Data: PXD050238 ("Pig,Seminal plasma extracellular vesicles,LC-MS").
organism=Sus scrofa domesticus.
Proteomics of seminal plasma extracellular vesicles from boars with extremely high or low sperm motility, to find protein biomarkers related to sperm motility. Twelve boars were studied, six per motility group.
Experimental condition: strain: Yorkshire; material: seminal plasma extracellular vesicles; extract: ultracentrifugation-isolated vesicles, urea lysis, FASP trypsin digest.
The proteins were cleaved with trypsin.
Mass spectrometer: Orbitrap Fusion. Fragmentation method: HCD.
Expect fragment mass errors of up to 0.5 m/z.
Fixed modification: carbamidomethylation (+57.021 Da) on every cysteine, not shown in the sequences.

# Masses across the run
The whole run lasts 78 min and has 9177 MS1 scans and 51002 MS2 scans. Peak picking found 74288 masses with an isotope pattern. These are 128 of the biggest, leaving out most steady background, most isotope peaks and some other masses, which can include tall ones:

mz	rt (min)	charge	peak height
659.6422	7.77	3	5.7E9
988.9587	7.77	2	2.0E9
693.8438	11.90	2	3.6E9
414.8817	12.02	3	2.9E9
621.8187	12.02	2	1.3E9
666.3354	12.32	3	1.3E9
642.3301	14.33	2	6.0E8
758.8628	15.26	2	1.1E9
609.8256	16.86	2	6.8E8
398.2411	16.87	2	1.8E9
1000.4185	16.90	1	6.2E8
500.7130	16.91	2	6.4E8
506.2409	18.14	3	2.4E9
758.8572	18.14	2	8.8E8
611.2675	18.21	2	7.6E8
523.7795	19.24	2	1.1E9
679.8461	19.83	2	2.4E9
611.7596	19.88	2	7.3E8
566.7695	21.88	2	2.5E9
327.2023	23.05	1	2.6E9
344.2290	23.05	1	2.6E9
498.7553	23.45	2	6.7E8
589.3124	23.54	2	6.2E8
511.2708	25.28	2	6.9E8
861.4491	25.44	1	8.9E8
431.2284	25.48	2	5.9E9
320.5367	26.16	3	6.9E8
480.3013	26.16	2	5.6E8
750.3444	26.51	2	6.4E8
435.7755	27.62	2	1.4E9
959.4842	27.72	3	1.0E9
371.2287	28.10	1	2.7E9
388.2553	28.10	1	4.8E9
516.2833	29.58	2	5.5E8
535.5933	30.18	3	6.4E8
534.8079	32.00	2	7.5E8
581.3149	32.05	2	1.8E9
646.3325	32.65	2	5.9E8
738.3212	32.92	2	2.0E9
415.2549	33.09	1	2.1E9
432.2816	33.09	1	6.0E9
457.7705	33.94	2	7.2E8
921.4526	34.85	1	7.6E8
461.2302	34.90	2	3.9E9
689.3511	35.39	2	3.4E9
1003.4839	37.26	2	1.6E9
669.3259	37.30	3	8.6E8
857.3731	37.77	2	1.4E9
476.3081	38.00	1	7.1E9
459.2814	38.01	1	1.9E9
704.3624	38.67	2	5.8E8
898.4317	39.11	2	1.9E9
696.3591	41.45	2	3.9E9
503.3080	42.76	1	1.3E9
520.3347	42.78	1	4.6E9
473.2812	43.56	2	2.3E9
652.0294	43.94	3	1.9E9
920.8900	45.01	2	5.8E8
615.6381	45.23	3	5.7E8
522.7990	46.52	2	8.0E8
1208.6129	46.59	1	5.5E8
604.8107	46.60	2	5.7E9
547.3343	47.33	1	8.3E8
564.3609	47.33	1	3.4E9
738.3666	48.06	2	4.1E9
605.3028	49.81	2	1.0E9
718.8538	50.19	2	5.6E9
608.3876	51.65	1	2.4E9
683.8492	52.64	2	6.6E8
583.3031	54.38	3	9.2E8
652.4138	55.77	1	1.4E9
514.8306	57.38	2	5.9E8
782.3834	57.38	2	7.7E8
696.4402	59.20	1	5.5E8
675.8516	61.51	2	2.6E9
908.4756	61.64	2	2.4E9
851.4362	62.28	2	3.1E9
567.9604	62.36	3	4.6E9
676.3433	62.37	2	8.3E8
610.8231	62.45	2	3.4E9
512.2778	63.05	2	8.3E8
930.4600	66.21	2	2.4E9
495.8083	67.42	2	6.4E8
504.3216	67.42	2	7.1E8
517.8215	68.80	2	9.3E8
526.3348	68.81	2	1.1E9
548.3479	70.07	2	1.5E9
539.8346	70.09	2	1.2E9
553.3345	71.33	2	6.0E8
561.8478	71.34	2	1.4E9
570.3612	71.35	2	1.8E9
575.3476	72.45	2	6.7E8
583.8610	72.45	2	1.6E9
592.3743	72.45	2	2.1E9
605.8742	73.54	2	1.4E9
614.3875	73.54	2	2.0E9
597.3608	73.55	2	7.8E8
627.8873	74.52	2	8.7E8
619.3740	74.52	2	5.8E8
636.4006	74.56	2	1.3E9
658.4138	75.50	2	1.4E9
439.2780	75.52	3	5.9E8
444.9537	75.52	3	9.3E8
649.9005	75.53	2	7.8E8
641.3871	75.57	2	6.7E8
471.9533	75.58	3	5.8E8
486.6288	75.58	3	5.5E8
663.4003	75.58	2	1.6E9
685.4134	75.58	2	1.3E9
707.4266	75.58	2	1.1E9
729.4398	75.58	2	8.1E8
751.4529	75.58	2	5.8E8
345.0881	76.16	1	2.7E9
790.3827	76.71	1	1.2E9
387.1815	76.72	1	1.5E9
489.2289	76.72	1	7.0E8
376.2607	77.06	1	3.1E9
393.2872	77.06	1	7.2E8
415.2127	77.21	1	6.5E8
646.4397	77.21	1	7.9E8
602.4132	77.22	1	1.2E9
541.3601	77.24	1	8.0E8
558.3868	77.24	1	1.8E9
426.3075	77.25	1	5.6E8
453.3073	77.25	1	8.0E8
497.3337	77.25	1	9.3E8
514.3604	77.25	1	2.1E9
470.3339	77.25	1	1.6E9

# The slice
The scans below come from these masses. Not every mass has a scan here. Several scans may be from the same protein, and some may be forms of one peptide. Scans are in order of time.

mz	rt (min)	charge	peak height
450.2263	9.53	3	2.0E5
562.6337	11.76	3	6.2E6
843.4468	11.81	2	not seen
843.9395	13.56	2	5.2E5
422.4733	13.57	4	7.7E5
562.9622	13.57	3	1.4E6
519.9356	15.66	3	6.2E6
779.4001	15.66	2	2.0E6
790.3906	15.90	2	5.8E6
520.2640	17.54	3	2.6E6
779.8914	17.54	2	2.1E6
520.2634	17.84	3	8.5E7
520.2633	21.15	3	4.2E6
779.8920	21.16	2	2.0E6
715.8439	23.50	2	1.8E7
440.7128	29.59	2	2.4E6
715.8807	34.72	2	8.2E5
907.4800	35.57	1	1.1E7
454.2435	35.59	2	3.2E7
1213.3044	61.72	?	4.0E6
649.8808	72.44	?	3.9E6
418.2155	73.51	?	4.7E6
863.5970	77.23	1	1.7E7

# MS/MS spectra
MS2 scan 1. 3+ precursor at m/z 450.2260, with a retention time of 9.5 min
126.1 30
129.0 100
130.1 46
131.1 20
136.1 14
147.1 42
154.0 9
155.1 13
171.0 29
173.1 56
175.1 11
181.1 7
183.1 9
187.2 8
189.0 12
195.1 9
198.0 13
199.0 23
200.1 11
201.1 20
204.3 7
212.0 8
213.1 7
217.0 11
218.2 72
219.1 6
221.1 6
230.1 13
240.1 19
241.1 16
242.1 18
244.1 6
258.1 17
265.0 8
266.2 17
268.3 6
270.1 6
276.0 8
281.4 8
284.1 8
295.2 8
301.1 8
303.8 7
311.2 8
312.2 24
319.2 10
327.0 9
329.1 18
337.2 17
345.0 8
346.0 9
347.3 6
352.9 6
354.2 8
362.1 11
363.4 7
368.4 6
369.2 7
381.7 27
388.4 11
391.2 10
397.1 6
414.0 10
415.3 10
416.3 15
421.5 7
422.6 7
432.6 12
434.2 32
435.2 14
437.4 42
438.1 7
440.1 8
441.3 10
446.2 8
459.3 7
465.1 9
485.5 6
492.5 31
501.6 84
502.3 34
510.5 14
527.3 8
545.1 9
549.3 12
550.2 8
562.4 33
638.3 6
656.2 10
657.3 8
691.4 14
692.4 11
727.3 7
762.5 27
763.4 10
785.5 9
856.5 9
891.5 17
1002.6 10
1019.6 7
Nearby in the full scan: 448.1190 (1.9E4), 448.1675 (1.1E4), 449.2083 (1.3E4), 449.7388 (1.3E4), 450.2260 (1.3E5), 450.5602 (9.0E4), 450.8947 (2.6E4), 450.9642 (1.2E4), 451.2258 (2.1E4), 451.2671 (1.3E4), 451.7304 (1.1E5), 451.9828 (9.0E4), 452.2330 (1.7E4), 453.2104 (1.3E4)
What it could be:
- ESLQEAEKSEAK [very strong]
Explained peaks:
y1: 147.1
y2-17: 201.1
b2: 217.0
y2: 218.2
b3-18: 312.2
y3: 347.3
y7^2+: 381.7
y4-18: 416.3
y4: 434.2
y8-18^2+: 437.4
y8^2+: 446.2
b9^2+: 501.6
y9^2+: 510.5
y5: 562.4
y6: 691.4
y7: 762.5
y7 13C: 763.4
y8: 891.5
y9: 1019.6

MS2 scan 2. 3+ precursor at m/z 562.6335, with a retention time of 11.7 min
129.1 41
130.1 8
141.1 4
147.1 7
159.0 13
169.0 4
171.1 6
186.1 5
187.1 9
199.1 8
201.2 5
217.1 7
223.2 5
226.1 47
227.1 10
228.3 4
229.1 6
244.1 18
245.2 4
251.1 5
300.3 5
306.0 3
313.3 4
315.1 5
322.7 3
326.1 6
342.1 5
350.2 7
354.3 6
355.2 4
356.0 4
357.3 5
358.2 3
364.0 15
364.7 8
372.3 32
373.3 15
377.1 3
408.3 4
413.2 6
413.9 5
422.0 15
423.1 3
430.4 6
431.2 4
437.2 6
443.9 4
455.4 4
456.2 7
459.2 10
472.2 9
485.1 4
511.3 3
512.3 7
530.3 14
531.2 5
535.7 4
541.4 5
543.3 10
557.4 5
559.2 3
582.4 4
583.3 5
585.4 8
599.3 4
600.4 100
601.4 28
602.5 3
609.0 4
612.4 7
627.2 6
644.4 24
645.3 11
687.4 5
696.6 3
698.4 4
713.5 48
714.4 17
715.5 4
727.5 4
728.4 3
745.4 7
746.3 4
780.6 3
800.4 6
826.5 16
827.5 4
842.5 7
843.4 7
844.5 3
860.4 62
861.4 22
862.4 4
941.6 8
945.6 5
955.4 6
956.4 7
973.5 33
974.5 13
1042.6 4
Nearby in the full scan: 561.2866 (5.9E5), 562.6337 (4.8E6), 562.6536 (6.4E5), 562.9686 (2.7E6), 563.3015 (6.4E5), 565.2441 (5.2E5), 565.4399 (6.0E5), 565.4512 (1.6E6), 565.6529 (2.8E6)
What it could be:
- KGASDANTDLIGGNPKK [very strong]
Explained peaks:
y1-18 or b3^2+: 129.1
y1: 147.1
b2: 186.1
a3: 229.1
y3-18: 354.3
y3: 372.3
b9-18^2+ or b9-17^2+: 422.0
b5: 459.2
b6-18: 512.3
b6: 530.3
b6 13C: 531.2
y5: 543.3
y6-17: 583.3
y6: 600.4
y6 13C: 601.4
b7: 644.4
b7 13C: 645.3
y7: 713.5
y7 13C: 714.4
b8: 745.4
b8 13C: 746.3
y8: 826.5
y8 13C: 827.5
b9: 860.4
b9 13C: 861.4
y9: 941.6
b10: 973.5
b10 13C: 974.5
y10: 1042.6

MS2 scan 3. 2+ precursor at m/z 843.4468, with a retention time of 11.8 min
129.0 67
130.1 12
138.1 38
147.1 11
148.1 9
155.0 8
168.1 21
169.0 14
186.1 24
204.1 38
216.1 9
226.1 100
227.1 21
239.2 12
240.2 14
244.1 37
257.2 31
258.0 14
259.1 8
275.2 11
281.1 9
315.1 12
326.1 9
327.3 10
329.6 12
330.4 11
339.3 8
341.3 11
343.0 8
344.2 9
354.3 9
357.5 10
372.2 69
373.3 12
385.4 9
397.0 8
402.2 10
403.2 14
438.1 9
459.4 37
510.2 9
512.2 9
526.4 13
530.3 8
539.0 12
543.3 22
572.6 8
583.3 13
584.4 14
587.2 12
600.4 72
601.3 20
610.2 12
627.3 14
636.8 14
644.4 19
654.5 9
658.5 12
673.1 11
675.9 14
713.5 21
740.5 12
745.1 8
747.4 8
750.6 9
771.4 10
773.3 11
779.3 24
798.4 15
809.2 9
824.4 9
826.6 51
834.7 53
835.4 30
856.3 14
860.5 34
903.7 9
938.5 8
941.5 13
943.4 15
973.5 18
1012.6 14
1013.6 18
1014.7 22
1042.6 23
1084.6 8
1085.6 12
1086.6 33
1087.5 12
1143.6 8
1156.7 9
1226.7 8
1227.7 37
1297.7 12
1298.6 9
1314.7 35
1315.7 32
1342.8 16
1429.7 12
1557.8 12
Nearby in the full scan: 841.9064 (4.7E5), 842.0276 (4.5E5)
The same neutral mass as scan 2, in a different charge state and at about the same time. The peaks in common include that scan's y1, y3, y5, y6, y7, y8, y9 and y10.
What it could be:
- KGASDANTDLIGGNPKK [very strong]
Explained peaks:
y1: 147.1
b2-18: 168.1
b2: 186.1
b3-18: 239.2
b3-17: 240.2
b3: 257.2
y2: 275.2
b4-18: 326.1
b4-17: 327.3
b4: 344.2
y3-18: 354.3
y3: 372.2
y3 13C: 373.3
b5: 459.4
b6-18: 512.2
y5-17: 526.4
b6: 530.3
y5: 543.3
y6-17: 583.3
y6: 600.4
y6 13C: 601.3
b7-17: 627.3
b7: 644.4
y7: 713.5
y8: 826.6
parent-18^2+: 834.7
parent-17^2+: 835.4
b9: 860.5
y9: 941.5
b10: 973.5
y10: 1042.6
b11: 1086.6
b11 13C: 1087.5
b12: 1143.6
y11: 1156.7
y12: 1227.7
b14-17: 1297.7
b14-17 13C: 1298.6
b14: 1314.7
b14 13C: 1315.7
y13: 1342.8
y14: 1429.7
y16: 1557.8

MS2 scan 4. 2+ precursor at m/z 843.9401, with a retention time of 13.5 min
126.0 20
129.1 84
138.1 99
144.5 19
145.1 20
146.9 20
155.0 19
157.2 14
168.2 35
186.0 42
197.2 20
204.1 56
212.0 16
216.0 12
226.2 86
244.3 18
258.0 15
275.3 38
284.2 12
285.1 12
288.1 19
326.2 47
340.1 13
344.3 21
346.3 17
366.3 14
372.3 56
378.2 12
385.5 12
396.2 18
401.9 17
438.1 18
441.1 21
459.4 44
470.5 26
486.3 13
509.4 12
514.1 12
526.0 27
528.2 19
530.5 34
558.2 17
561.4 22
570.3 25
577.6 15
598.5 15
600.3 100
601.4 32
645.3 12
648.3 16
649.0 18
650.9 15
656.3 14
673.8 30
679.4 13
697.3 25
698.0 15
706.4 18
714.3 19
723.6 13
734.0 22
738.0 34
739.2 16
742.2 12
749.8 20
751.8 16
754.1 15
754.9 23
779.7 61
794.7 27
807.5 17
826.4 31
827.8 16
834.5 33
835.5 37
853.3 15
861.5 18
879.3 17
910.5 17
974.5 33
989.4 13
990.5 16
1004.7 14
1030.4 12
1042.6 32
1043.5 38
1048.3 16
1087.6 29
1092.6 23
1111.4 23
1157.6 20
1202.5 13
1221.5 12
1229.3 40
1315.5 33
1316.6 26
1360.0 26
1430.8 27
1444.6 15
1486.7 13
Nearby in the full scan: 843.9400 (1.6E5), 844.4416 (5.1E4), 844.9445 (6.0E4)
Compared with scan 3, this peptide measures about 0.99 Da heavier. The peaks in common include scan 3's b4, b5, b6, y2, y3, y6, y8 and y10.
What it could be:
- KGASDAN(deam)TDLIGGNPKK [very strong]
Explained peaks:
y1-18: 129.1
b2-18: 168.2
b2: 186.0
y2: 275.3
b4-18: 326.2
b4: 344.3
y3: 372.3
b5: 459.4
y4: 486.3
b6: 530.5
y6: 600.3
y6 13C: 601.4
b7: 645.3
y8: 826.4
parent-18^2+: 834.5
b9: 861.5
b10: 974.5
y10: 1042.6
b11: 1087.6
y11: 1157.6
b14: 1315.5
b14 13C: 1316.6
y14: 1430.8

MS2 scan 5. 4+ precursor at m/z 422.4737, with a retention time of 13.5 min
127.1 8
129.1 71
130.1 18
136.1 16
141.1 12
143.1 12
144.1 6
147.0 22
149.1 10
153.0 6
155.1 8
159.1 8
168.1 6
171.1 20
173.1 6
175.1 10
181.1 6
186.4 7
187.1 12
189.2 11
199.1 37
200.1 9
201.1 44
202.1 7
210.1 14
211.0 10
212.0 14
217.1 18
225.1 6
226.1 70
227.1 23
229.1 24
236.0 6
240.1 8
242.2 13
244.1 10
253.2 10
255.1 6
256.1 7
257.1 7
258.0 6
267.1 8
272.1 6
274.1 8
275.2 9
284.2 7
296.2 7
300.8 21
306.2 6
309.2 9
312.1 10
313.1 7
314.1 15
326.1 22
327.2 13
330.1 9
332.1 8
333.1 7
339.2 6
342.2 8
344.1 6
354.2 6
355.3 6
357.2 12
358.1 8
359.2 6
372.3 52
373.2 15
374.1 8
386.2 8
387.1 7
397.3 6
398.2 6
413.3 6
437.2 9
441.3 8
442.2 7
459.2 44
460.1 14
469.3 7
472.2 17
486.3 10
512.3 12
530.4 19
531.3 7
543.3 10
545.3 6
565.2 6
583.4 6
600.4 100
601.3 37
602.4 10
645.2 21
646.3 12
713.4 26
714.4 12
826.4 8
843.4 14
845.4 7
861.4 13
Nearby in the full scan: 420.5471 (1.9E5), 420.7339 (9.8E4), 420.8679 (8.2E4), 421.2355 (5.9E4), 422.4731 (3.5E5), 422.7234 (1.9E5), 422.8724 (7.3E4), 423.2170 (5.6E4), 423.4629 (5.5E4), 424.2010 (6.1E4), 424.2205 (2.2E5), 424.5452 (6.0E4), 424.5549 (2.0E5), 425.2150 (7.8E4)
The same neutral mass as scan 4, in a different charge state and at about the same time. The peaks in common include that scan's b5, b7, b9, y2, y3, y4, y6 and y8.
What it could be:
- KGASDAN(deam)TDLIGGNPKK [strong]
Explained peaks:
y1-18 or b3^2+: 129.1
y1: 147.0
b2-18: 168.1
a3: 229.1
b3-17: 240.1
y2: 275.2
y6^2+: 300.8
b4: 344.1
y7^2+: 357.2
y3: 372.3
y3 13C: 373.2
b5: 459.2
b5 13C: 460.1
y4: 486.3
y5: 543.3
y6: 600.4
b7: 645.2
b7 13C: 646.3
y7: 713.4
y7 13C: 714.4
y8: 826.4
b9-18: 843.4
b9: 861.4

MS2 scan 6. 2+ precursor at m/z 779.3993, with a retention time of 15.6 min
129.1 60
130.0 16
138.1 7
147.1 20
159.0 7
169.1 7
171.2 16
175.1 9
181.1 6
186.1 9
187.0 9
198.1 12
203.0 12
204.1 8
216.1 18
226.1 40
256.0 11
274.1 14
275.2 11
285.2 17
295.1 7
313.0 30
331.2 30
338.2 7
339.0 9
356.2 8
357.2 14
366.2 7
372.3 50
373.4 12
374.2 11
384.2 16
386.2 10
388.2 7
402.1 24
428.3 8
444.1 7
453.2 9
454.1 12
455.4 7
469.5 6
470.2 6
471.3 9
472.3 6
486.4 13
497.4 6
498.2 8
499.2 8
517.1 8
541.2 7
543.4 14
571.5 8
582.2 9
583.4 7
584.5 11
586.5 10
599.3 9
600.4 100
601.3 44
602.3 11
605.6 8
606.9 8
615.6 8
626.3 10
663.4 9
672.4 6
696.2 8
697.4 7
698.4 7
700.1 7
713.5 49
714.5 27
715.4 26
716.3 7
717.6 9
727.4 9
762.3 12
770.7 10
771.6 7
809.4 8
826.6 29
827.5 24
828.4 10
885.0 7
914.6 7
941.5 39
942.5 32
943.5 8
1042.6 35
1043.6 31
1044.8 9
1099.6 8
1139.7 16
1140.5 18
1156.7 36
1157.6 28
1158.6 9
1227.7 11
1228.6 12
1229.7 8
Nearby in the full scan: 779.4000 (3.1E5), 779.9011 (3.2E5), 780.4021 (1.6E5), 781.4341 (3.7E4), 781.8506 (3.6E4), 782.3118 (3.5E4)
Compared with scan 2, this peptide measures about 128.09 Da lighter. Shared peaks include that scan's y1, y3, y5, y6, y7, y8, y9 and y10. Shifted by that mass: that scan's b5 to 331.2 (b4 here), b6 to 402.1 (b5 here).
What it could be:
- GASDANTDLIGGNPKK [very strong]
Explained peaks:
b2 or y1-18: 129.1
y1: 147.1
b3-18: 198.1
b3: 216.1
y2: 275.2
b4-18: 313.0
b4: 331.2
y3: 372.3
y3 13C: 373.4
b5-18: 384.2
b5: 402.1
y9^2+: 471.3
y4: 486.4
b6-18: 498.2
b6-17: 499.2
y5: 543.4
b7-18: 599.3
y6: 600.4
y6 13C: 601.3
y7: 713.5
y7 13C: 714.5
parent-18^2+: 770.7
y8: 826.6
y9: 941.5
y10: 1042.6
y11: 1156.7
y11 13C: 1157.6
y12: 1227.7

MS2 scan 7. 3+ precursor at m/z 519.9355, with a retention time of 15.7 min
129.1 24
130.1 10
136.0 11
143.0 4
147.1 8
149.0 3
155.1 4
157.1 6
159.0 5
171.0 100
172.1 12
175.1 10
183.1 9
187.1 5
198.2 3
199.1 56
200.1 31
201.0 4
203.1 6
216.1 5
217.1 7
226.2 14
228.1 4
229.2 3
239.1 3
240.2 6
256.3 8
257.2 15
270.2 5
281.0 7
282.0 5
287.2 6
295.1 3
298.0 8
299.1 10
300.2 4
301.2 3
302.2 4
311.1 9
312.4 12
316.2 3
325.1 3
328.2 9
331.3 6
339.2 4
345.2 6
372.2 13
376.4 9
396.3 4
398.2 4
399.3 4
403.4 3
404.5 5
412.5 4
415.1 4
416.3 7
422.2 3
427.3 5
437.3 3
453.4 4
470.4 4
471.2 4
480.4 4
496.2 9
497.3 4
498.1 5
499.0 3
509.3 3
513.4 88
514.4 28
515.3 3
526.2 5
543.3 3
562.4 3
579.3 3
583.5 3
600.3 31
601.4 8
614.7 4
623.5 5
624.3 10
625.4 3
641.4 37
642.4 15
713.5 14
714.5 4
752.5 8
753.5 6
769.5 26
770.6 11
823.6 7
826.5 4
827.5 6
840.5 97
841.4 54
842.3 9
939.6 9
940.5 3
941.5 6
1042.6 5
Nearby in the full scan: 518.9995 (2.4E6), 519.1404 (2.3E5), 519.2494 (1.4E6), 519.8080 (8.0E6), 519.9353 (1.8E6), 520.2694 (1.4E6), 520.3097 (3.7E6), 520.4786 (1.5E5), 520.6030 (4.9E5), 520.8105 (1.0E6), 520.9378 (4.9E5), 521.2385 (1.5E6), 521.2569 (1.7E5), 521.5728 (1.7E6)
The same neutral mass as scan 6, in a different charge state and at about the same time. Shared peaks include scan 6's y1, y3, y5, y6, y7, y8, y9 and y10.
What it could be:
- GASDANTDLIGGNPKK [very strong]
Explained peaks:
b2: 129.1
y1: 147.1
b3: 216.1
y2-18: 257.2
y3: 372.2
y5: 543.3
y6: 600.3
y6 13C: 601.4
y7: 713.5
y7 13C: 714.5
y8: 826.5
y9: 941.5
y10: 1042.6

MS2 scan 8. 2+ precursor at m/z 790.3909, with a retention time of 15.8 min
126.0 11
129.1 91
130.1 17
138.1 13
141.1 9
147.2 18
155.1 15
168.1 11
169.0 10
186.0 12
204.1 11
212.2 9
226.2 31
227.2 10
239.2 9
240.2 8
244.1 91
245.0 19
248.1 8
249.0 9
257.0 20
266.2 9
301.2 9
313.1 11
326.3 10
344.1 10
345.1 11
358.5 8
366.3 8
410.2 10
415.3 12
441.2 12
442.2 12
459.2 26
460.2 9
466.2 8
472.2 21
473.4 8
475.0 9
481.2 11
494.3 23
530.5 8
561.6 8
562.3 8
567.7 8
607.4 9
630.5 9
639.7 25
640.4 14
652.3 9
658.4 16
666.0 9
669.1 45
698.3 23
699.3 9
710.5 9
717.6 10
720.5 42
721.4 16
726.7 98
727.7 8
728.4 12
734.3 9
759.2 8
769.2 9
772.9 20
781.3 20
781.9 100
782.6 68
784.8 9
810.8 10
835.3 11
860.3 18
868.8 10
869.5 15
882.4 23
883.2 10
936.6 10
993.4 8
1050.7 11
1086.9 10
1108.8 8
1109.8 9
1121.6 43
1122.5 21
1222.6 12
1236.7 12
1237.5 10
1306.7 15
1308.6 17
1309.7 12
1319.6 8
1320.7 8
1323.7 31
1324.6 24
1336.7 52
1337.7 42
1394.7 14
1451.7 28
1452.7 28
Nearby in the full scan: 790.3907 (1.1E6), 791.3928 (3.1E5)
What it could be: no peptide assigned

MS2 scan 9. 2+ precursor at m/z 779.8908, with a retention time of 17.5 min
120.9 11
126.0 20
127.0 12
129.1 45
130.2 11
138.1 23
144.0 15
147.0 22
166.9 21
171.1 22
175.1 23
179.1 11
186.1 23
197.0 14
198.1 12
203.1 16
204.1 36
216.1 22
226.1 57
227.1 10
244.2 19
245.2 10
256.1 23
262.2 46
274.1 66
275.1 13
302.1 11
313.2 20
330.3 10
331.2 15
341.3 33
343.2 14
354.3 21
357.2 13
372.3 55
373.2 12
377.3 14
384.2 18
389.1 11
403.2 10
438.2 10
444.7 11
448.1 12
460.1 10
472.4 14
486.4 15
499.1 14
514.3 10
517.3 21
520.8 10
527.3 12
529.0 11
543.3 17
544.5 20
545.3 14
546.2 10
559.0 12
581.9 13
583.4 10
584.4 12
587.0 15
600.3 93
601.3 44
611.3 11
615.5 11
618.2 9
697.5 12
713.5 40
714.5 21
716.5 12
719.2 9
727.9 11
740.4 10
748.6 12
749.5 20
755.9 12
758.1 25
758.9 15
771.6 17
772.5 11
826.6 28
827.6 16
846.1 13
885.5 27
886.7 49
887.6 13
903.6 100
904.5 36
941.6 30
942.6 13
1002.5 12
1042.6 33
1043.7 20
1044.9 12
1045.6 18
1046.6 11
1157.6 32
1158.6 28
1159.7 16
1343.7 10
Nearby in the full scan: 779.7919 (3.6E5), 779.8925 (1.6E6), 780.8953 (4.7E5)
Compared with scan 7, this peptide measures about 0.98 Da heavier. Recurring here: scan 7's y1, y3, y5, y6, y7, y8, y9 and y10.
What it could be:
- GASDAN(deam)TDLIGGNPKK [very strong]
Explained peaks:
b2: 129.1
y1: 147.0
b3: 216.1
b4-18: 313.2
b4: 331.2
y3-18: 354.3
y3: 372.3
y3 13C: 373.2
b5-18: 384.2
y4: 486.4
b6-18: 499.1
b6: 517.3
y5: 543.3
y6: 600.3
y6 13C: 601.3
b7: 618.2
y7: 713.5
y7 13C: 714.5
y8: 826.6
y8 13C: 827.6
y9: 941.6
y9 13C: 942.6
y10: 1042.6
y10 13C: 1043.7
y11: 1157.6
y11 13C: 1158.6
y13: 1343.7

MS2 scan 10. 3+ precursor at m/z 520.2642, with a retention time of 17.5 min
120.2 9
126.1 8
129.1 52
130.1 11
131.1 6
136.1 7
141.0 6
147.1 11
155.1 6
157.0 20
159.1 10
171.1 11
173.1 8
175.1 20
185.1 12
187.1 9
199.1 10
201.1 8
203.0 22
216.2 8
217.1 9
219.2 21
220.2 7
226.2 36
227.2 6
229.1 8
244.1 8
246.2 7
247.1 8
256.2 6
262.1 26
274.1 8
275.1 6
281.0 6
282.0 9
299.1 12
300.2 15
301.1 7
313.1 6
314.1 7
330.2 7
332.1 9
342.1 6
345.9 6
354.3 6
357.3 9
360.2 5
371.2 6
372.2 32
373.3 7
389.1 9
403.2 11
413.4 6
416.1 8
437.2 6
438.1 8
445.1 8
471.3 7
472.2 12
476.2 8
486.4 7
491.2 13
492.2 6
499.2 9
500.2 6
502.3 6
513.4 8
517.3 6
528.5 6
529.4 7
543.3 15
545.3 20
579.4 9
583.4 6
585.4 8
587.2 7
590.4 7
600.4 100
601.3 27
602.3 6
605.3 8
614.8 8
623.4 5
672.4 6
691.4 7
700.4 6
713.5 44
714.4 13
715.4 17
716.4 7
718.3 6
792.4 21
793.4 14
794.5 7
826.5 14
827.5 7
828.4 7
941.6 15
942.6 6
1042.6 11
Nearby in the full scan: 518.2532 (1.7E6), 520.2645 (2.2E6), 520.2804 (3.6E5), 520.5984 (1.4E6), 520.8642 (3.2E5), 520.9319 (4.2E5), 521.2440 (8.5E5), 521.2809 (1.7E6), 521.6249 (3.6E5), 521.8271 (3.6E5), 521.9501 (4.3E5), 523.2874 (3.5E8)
The same neutral mass as scan 9, in a different charge state and at about the same time. Recurring here: that scan's y3, y4, y5, y6, y7, y8, y9 and y10.
What it could be:
- GASDAN(deam)TDLIGGNPKK [strong]
Explained peaks:
b2: 129.1
y1: 147.1
b3: 216.2
y3-18: 354.3
y7^2+: 357.3
y3: 372.2
y3 13C: 373.3
y4: 486.4
b6-18: 499.2
b6: 517.3
y5: 543.3
y11^2+: 579.4
y6: 600.4
y6 13C: 601.3
y12^2+: 614.8
y13^2+: 672.4
y7: 713.5
y7 13C: 714.4
y8: 826.5
y8 13C: 827.5
y9: 941.6
y9 13C: 942.6
y10: 1042.6

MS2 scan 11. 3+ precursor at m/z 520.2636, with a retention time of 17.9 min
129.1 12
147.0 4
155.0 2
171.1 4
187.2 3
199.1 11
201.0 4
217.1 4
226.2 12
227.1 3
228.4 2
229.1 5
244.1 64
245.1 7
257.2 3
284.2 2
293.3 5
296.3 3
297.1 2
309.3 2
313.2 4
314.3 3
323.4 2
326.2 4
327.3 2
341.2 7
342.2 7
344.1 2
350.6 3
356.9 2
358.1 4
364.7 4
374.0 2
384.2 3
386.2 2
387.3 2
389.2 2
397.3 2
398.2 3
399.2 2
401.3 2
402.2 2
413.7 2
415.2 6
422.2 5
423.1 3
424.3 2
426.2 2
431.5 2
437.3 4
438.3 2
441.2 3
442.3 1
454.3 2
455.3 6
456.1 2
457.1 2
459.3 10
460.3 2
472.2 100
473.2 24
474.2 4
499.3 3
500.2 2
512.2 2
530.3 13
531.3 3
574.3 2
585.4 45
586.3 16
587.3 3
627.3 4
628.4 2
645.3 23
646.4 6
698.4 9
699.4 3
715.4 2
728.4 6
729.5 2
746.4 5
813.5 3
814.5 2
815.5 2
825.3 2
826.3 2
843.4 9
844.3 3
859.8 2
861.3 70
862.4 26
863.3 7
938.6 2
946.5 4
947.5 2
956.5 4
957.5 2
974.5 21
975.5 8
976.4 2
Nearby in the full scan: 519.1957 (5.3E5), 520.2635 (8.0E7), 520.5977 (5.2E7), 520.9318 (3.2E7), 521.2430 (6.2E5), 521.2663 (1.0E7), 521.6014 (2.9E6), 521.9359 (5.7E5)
Against scan 4, this peptide measures about 128.10 Da lighter. The peaks in common include that scan's b4, b5, b6, b7, b9 and b10. Shifted by that mass: that scan's y2 to 147.0 (y1 here), y3 to 244.1 (y2 here), y6 to 472.2 (y5 here), y8 to 698.4 (y7 here).
What it could be:
- KGASDAN(deam)TDLIGGNPK [very strong]
Explained peaks:
y1-18 or b3^2+: 129.1
y1: 147.0
y2-18: 226.2
y2: 244.1
b3: 257.2
b4-18: 326.2
y3-17: 341.2
b4: 344.1
y4: 415.2
b5-18: 441.2
b5: 459.3
b5 13C: 460.3
y5: 472.2
y5 13C: 473.2
b6: 530.3
b6 13C: 531.3
y6: 585.4
y6 13C: 586.3
b7-18: 627.3
b7-18 13C: 628.4
b7: 645.3
b7 13C: 646.4
y7: 698.4
y7 13C: 699.4
b8: 746.4
y8: 813.5
y8 13C: 814.5
b9-18: 843.4
b9: 861.3
b9 13C: 862.4
b10: 974.5
b10 13C: 975.5

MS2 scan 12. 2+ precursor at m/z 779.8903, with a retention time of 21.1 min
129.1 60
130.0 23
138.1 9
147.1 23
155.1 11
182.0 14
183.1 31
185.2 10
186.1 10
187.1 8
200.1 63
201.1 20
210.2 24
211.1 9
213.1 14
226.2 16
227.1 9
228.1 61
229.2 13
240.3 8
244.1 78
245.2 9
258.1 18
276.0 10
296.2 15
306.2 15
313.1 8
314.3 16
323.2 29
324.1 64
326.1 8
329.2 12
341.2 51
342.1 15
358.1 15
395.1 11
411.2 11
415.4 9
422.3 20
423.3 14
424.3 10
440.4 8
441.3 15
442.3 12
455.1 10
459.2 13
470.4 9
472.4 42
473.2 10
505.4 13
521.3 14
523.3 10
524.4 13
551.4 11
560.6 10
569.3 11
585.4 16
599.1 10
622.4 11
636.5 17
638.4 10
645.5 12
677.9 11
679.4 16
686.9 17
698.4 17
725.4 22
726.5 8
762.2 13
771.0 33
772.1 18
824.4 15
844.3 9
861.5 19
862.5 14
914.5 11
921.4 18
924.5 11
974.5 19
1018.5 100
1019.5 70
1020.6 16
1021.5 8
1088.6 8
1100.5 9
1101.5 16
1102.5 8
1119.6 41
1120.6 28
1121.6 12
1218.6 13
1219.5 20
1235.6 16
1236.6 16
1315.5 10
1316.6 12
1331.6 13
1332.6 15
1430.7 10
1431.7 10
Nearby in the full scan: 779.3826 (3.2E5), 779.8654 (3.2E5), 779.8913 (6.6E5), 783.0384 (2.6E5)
Same neutral mass as scan 11, at another charge, but 3 min later. Shared peaks include scan 11's b9, b10, y1, y2, y4, y5, y6 and y7.
What it could be:
- KGASDAN(deam)TDLIGGNPK [very strong]
Explained peaks:
y1-18: 129.1
y1: 147.1
y2-18: 226.2
b3-17: 240.3
y2: 244.1
b4-18: 326.1
y3: 358.1
y4: 415.4
b5-18: 441.3
b5: 459.2
y5: 472.4
y5 13C: 473.2
y6: 585.4
b7: 645.5
y7: 698.4
parent-18^2+: 771.0
b9-17: 844.3
b9: 861.5
y9: 914.5
b10: 974.5
y11: 1100.5
b14: 1315.5
y15: 1430.7
y15 13C: 1431.7

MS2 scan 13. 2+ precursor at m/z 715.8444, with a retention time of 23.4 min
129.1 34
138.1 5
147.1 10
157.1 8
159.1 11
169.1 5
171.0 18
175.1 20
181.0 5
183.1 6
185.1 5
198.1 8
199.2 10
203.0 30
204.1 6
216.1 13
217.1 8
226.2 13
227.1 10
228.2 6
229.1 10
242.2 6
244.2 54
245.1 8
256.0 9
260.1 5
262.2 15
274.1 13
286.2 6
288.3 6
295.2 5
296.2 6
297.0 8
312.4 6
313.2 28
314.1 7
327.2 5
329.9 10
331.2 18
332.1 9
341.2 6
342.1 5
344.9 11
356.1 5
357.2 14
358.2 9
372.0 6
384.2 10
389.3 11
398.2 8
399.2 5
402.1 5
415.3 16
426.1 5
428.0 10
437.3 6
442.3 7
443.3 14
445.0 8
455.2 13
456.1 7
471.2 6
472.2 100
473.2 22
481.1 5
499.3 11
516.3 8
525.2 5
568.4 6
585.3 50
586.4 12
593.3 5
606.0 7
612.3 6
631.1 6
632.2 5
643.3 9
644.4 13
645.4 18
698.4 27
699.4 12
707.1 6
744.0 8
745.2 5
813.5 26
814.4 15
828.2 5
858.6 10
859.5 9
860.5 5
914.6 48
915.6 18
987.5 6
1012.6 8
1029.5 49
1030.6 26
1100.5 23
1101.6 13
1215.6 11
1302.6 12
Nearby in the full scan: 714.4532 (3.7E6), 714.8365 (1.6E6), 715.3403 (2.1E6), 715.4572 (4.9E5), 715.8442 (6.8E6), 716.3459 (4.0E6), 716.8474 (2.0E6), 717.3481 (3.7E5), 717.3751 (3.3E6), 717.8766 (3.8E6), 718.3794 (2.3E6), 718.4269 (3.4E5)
Relative to scan 12, this peptide measures about 128.09 Da lighter. Shared peaks include that scan's y2, y3, y4, y5, y6, y7, y9 and y11. Moved by the same mass: scan 12's b5 to 331.2 (b4 here), y15 to 1302.6 (y13 here).
What it could be:
- GASDAN(deam)TDLIGGNPK [moderate]
Explained peaks:
b2: 129.1
y1: 147.1
b3-18: 198.1
b3: 216.1
y2-18: 226.2
y2: 244.2
b4-18: 313.2
b4: 331.2
y3-17: 341.2
y3: 358.2
b5-18: 384.2
y4-17 or y8-18^2+: 398.2
b5: 402.1
y4: 415.3
y5: 472.2
y5 13C: 473.2
b6-18: 499.3
y6-17: 568.4
y6: 585.3
y6 13C: 586.4
y7: 698.4
y7 13C: 699.4
y8: 813.5
y8 13C: 814.4
y9: 914.6
y9 13C: 915.6
y10: 1029.5
y10 13C: 1030.6
y11: 1100.5
y11 13C: 1101.6
y12: 1215.6
y13: 1302.6

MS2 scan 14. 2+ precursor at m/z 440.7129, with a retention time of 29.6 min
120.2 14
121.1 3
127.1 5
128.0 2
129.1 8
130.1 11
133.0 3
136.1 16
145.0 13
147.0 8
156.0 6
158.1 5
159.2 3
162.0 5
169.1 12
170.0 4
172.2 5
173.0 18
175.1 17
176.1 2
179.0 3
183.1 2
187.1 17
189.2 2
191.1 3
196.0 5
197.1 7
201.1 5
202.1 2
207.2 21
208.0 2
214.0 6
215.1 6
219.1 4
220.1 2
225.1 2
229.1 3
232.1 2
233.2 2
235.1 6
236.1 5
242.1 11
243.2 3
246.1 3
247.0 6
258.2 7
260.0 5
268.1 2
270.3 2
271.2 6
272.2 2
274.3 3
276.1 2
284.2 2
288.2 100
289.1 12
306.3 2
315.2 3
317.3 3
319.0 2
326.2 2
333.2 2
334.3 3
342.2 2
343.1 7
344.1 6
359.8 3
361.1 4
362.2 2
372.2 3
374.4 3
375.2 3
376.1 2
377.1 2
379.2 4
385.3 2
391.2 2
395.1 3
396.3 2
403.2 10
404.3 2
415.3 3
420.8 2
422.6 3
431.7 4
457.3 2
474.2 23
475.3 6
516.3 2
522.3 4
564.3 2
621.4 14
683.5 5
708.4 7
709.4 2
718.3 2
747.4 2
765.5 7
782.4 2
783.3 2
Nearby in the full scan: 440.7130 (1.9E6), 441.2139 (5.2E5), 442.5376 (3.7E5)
What it could be:
- N(deam)GSFAN(deam)LR [very strong]
Explained peaks:
imm(F): 120.2
a2: 145.0
b2-17: 156.0
b2: 173.0
y1: 175.1
b3-18: 242.1
b3: 260.0
y2: 288.2
y3: 403.2
y3 13C: 404.3
y4-17: 457.3
y4: 474.2
y4 13C: 475.3
y5: 621.4
y6: 708.4
y6 13C: 709.4
y7: 765.5

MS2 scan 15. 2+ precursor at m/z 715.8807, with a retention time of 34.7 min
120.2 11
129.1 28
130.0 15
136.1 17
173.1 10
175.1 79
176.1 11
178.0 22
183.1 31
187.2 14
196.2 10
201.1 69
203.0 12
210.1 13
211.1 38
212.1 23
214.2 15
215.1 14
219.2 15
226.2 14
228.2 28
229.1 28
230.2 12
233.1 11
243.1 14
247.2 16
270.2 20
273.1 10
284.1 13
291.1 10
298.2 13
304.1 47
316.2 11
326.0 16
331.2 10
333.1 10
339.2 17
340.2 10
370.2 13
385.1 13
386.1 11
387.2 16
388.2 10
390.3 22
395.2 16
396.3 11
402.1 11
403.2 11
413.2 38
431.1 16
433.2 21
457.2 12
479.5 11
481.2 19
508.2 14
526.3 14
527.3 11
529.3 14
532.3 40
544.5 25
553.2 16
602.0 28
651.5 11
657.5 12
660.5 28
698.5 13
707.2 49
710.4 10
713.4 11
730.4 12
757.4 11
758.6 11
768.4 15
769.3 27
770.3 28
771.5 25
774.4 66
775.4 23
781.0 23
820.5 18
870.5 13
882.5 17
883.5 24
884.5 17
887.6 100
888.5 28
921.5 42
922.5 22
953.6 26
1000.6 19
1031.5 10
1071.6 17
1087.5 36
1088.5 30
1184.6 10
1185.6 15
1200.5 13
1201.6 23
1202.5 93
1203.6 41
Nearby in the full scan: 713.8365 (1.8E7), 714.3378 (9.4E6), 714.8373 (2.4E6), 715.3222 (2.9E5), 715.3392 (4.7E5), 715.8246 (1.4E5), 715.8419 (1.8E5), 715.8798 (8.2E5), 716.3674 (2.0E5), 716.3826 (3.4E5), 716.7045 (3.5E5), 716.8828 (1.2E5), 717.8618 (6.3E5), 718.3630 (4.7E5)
What it could be:
- EVDSLLNKVEER [very strong]
Explained peaks:
y1: 175.1
a2: 201.1
b2-18: 211.1
y2: 304.1
a3: 316.2
b3-18: 326.0
b4-18: 413.2
b4: 431.1
y3: 433.2
b5-18: 526.3
y4: 532.3
b5 or y9^2+: 544.5
y10^2+: 602.0
y11^2+: 651.5
b6: 657.5
y5: 660.5
parent-18^2+: 707.2
y6: 774.4
y6 13C: 775.4
b8-17: 882.5
y7: 887.6
y7 13C: 888.5
y8: 1000.6
y9: 1087.5
y9 13C: 1088.5
y10: 1202.5
y10 13C: 1203.6

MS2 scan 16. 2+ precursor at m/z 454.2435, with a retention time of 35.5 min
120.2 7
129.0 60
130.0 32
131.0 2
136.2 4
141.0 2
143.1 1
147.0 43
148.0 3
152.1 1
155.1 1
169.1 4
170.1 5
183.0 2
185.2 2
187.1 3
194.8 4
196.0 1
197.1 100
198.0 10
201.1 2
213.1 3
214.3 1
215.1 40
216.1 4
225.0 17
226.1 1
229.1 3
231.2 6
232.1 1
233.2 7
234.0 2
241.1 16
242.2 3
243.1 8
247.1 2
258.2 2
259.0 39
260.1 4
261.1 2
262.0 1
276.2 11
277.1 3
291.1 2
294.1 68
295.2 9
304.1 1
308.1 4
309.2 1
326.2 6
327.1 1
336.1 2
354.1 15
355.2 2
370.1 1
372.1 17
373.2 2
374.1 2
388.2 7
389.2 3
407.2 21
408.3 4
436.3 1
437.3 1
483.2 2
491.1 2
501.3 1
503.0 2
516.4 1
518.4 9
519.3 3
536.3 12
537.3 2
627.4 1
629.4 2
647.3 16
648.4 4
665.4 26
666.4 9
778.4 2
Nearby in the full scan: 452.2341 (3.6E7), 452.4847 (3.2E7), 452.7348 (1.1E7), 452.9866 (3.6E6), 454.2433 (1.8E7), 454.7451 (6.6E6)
What it could be:
- EIEEIFK [very strong]
Explained peaks:
imm(F): 120.2
y1-18: 129.0
y1: 147.0
a2: 215.1
b2-18: 225.0
b2: 243.1
y2-18: 276.2
y2: 294.1
b3-18: 354.1
b3-18 13C: 355.2
b3: 372.1
b3 13C: 373.2
y3: 407.2
y3 13C: 408.3
b4-18: 483.2
y4: 536.3
y4 13C: 537.3
y5-18: 647.3
y5: 665.4
y5 13C: 666.4
y6: 778.4

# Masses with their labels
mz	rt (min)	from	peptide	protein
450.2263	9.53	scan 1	ESLQEAEKSEAK	SMCT1
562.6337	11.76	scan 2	KGASDANTDLIGGNPKK	SMCT1
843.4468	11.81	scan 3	KGASDANTDLIGGNPKK	SMCT1
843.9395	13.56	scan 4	KGASDAN(deam)TDLIGGNPKK	SMCT1
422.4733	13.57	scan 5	KGASDAN(deam)TDLIGGNPKK	SMCT1
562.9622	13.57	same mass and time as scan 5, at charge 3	KGASDAN(deam)TDLIGGNPKK	SMCT1
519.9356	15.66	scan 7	GASDANTDLIGGNPKK	SMCT1
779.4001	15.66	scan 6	GASDANTDLIGGNPKK	SMCT1
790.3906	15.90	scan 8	no label	-
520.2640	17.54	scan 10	GASDAN(deam)TDLIGGNPKK	SMCT1
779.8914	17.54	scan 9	GASDAN(deam)TDLIGGNPKK	SMCT1
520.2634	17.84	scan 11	KGASDAN(deam)TDLIGGNPK	SMCT1
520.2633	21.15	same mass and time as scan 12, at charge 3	KGASDAN(deam)TDLIGGNPK	SMCT1
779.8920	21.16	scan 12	KGASDAN(deam)TDLIGGNPK	SMCT1
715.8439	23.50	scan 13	GASDAN(deam)TDLIGGNPK (uncertain)	SMCT1, if the peptide is right
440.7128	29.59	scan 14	N(deam)GSFAN(deam)LR	Spermine synthase (A0A8D0Q843)
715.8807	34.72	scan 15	EVDSLLNKVEER	Spermine synthase (A0A8D0Q843)
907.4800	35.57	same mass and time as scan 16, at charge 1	EIEEIFK	a variant or close relative of SMCT1
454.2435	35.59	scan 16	EIEEIFK	a variant or close relative of SMCT1
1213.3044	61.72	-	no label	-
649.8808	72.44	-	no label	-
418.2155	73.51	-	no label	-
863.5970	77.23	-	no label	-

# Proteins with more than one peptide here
- Scans 1, 2, 3, 4, 5, 6, 7, 9, 10, 11, 12 and 16: 5 peptides of Monocarboxylate transporter 1 (SMCT1, B2CZF5) or of its close relatives. Scan 13 may belong here too.
- Scans 14 and 15: 2 peptides of Spermine synthase (A0A8D0Q843). These scans cover residues 80-87 and 109-120 of its 387 residues.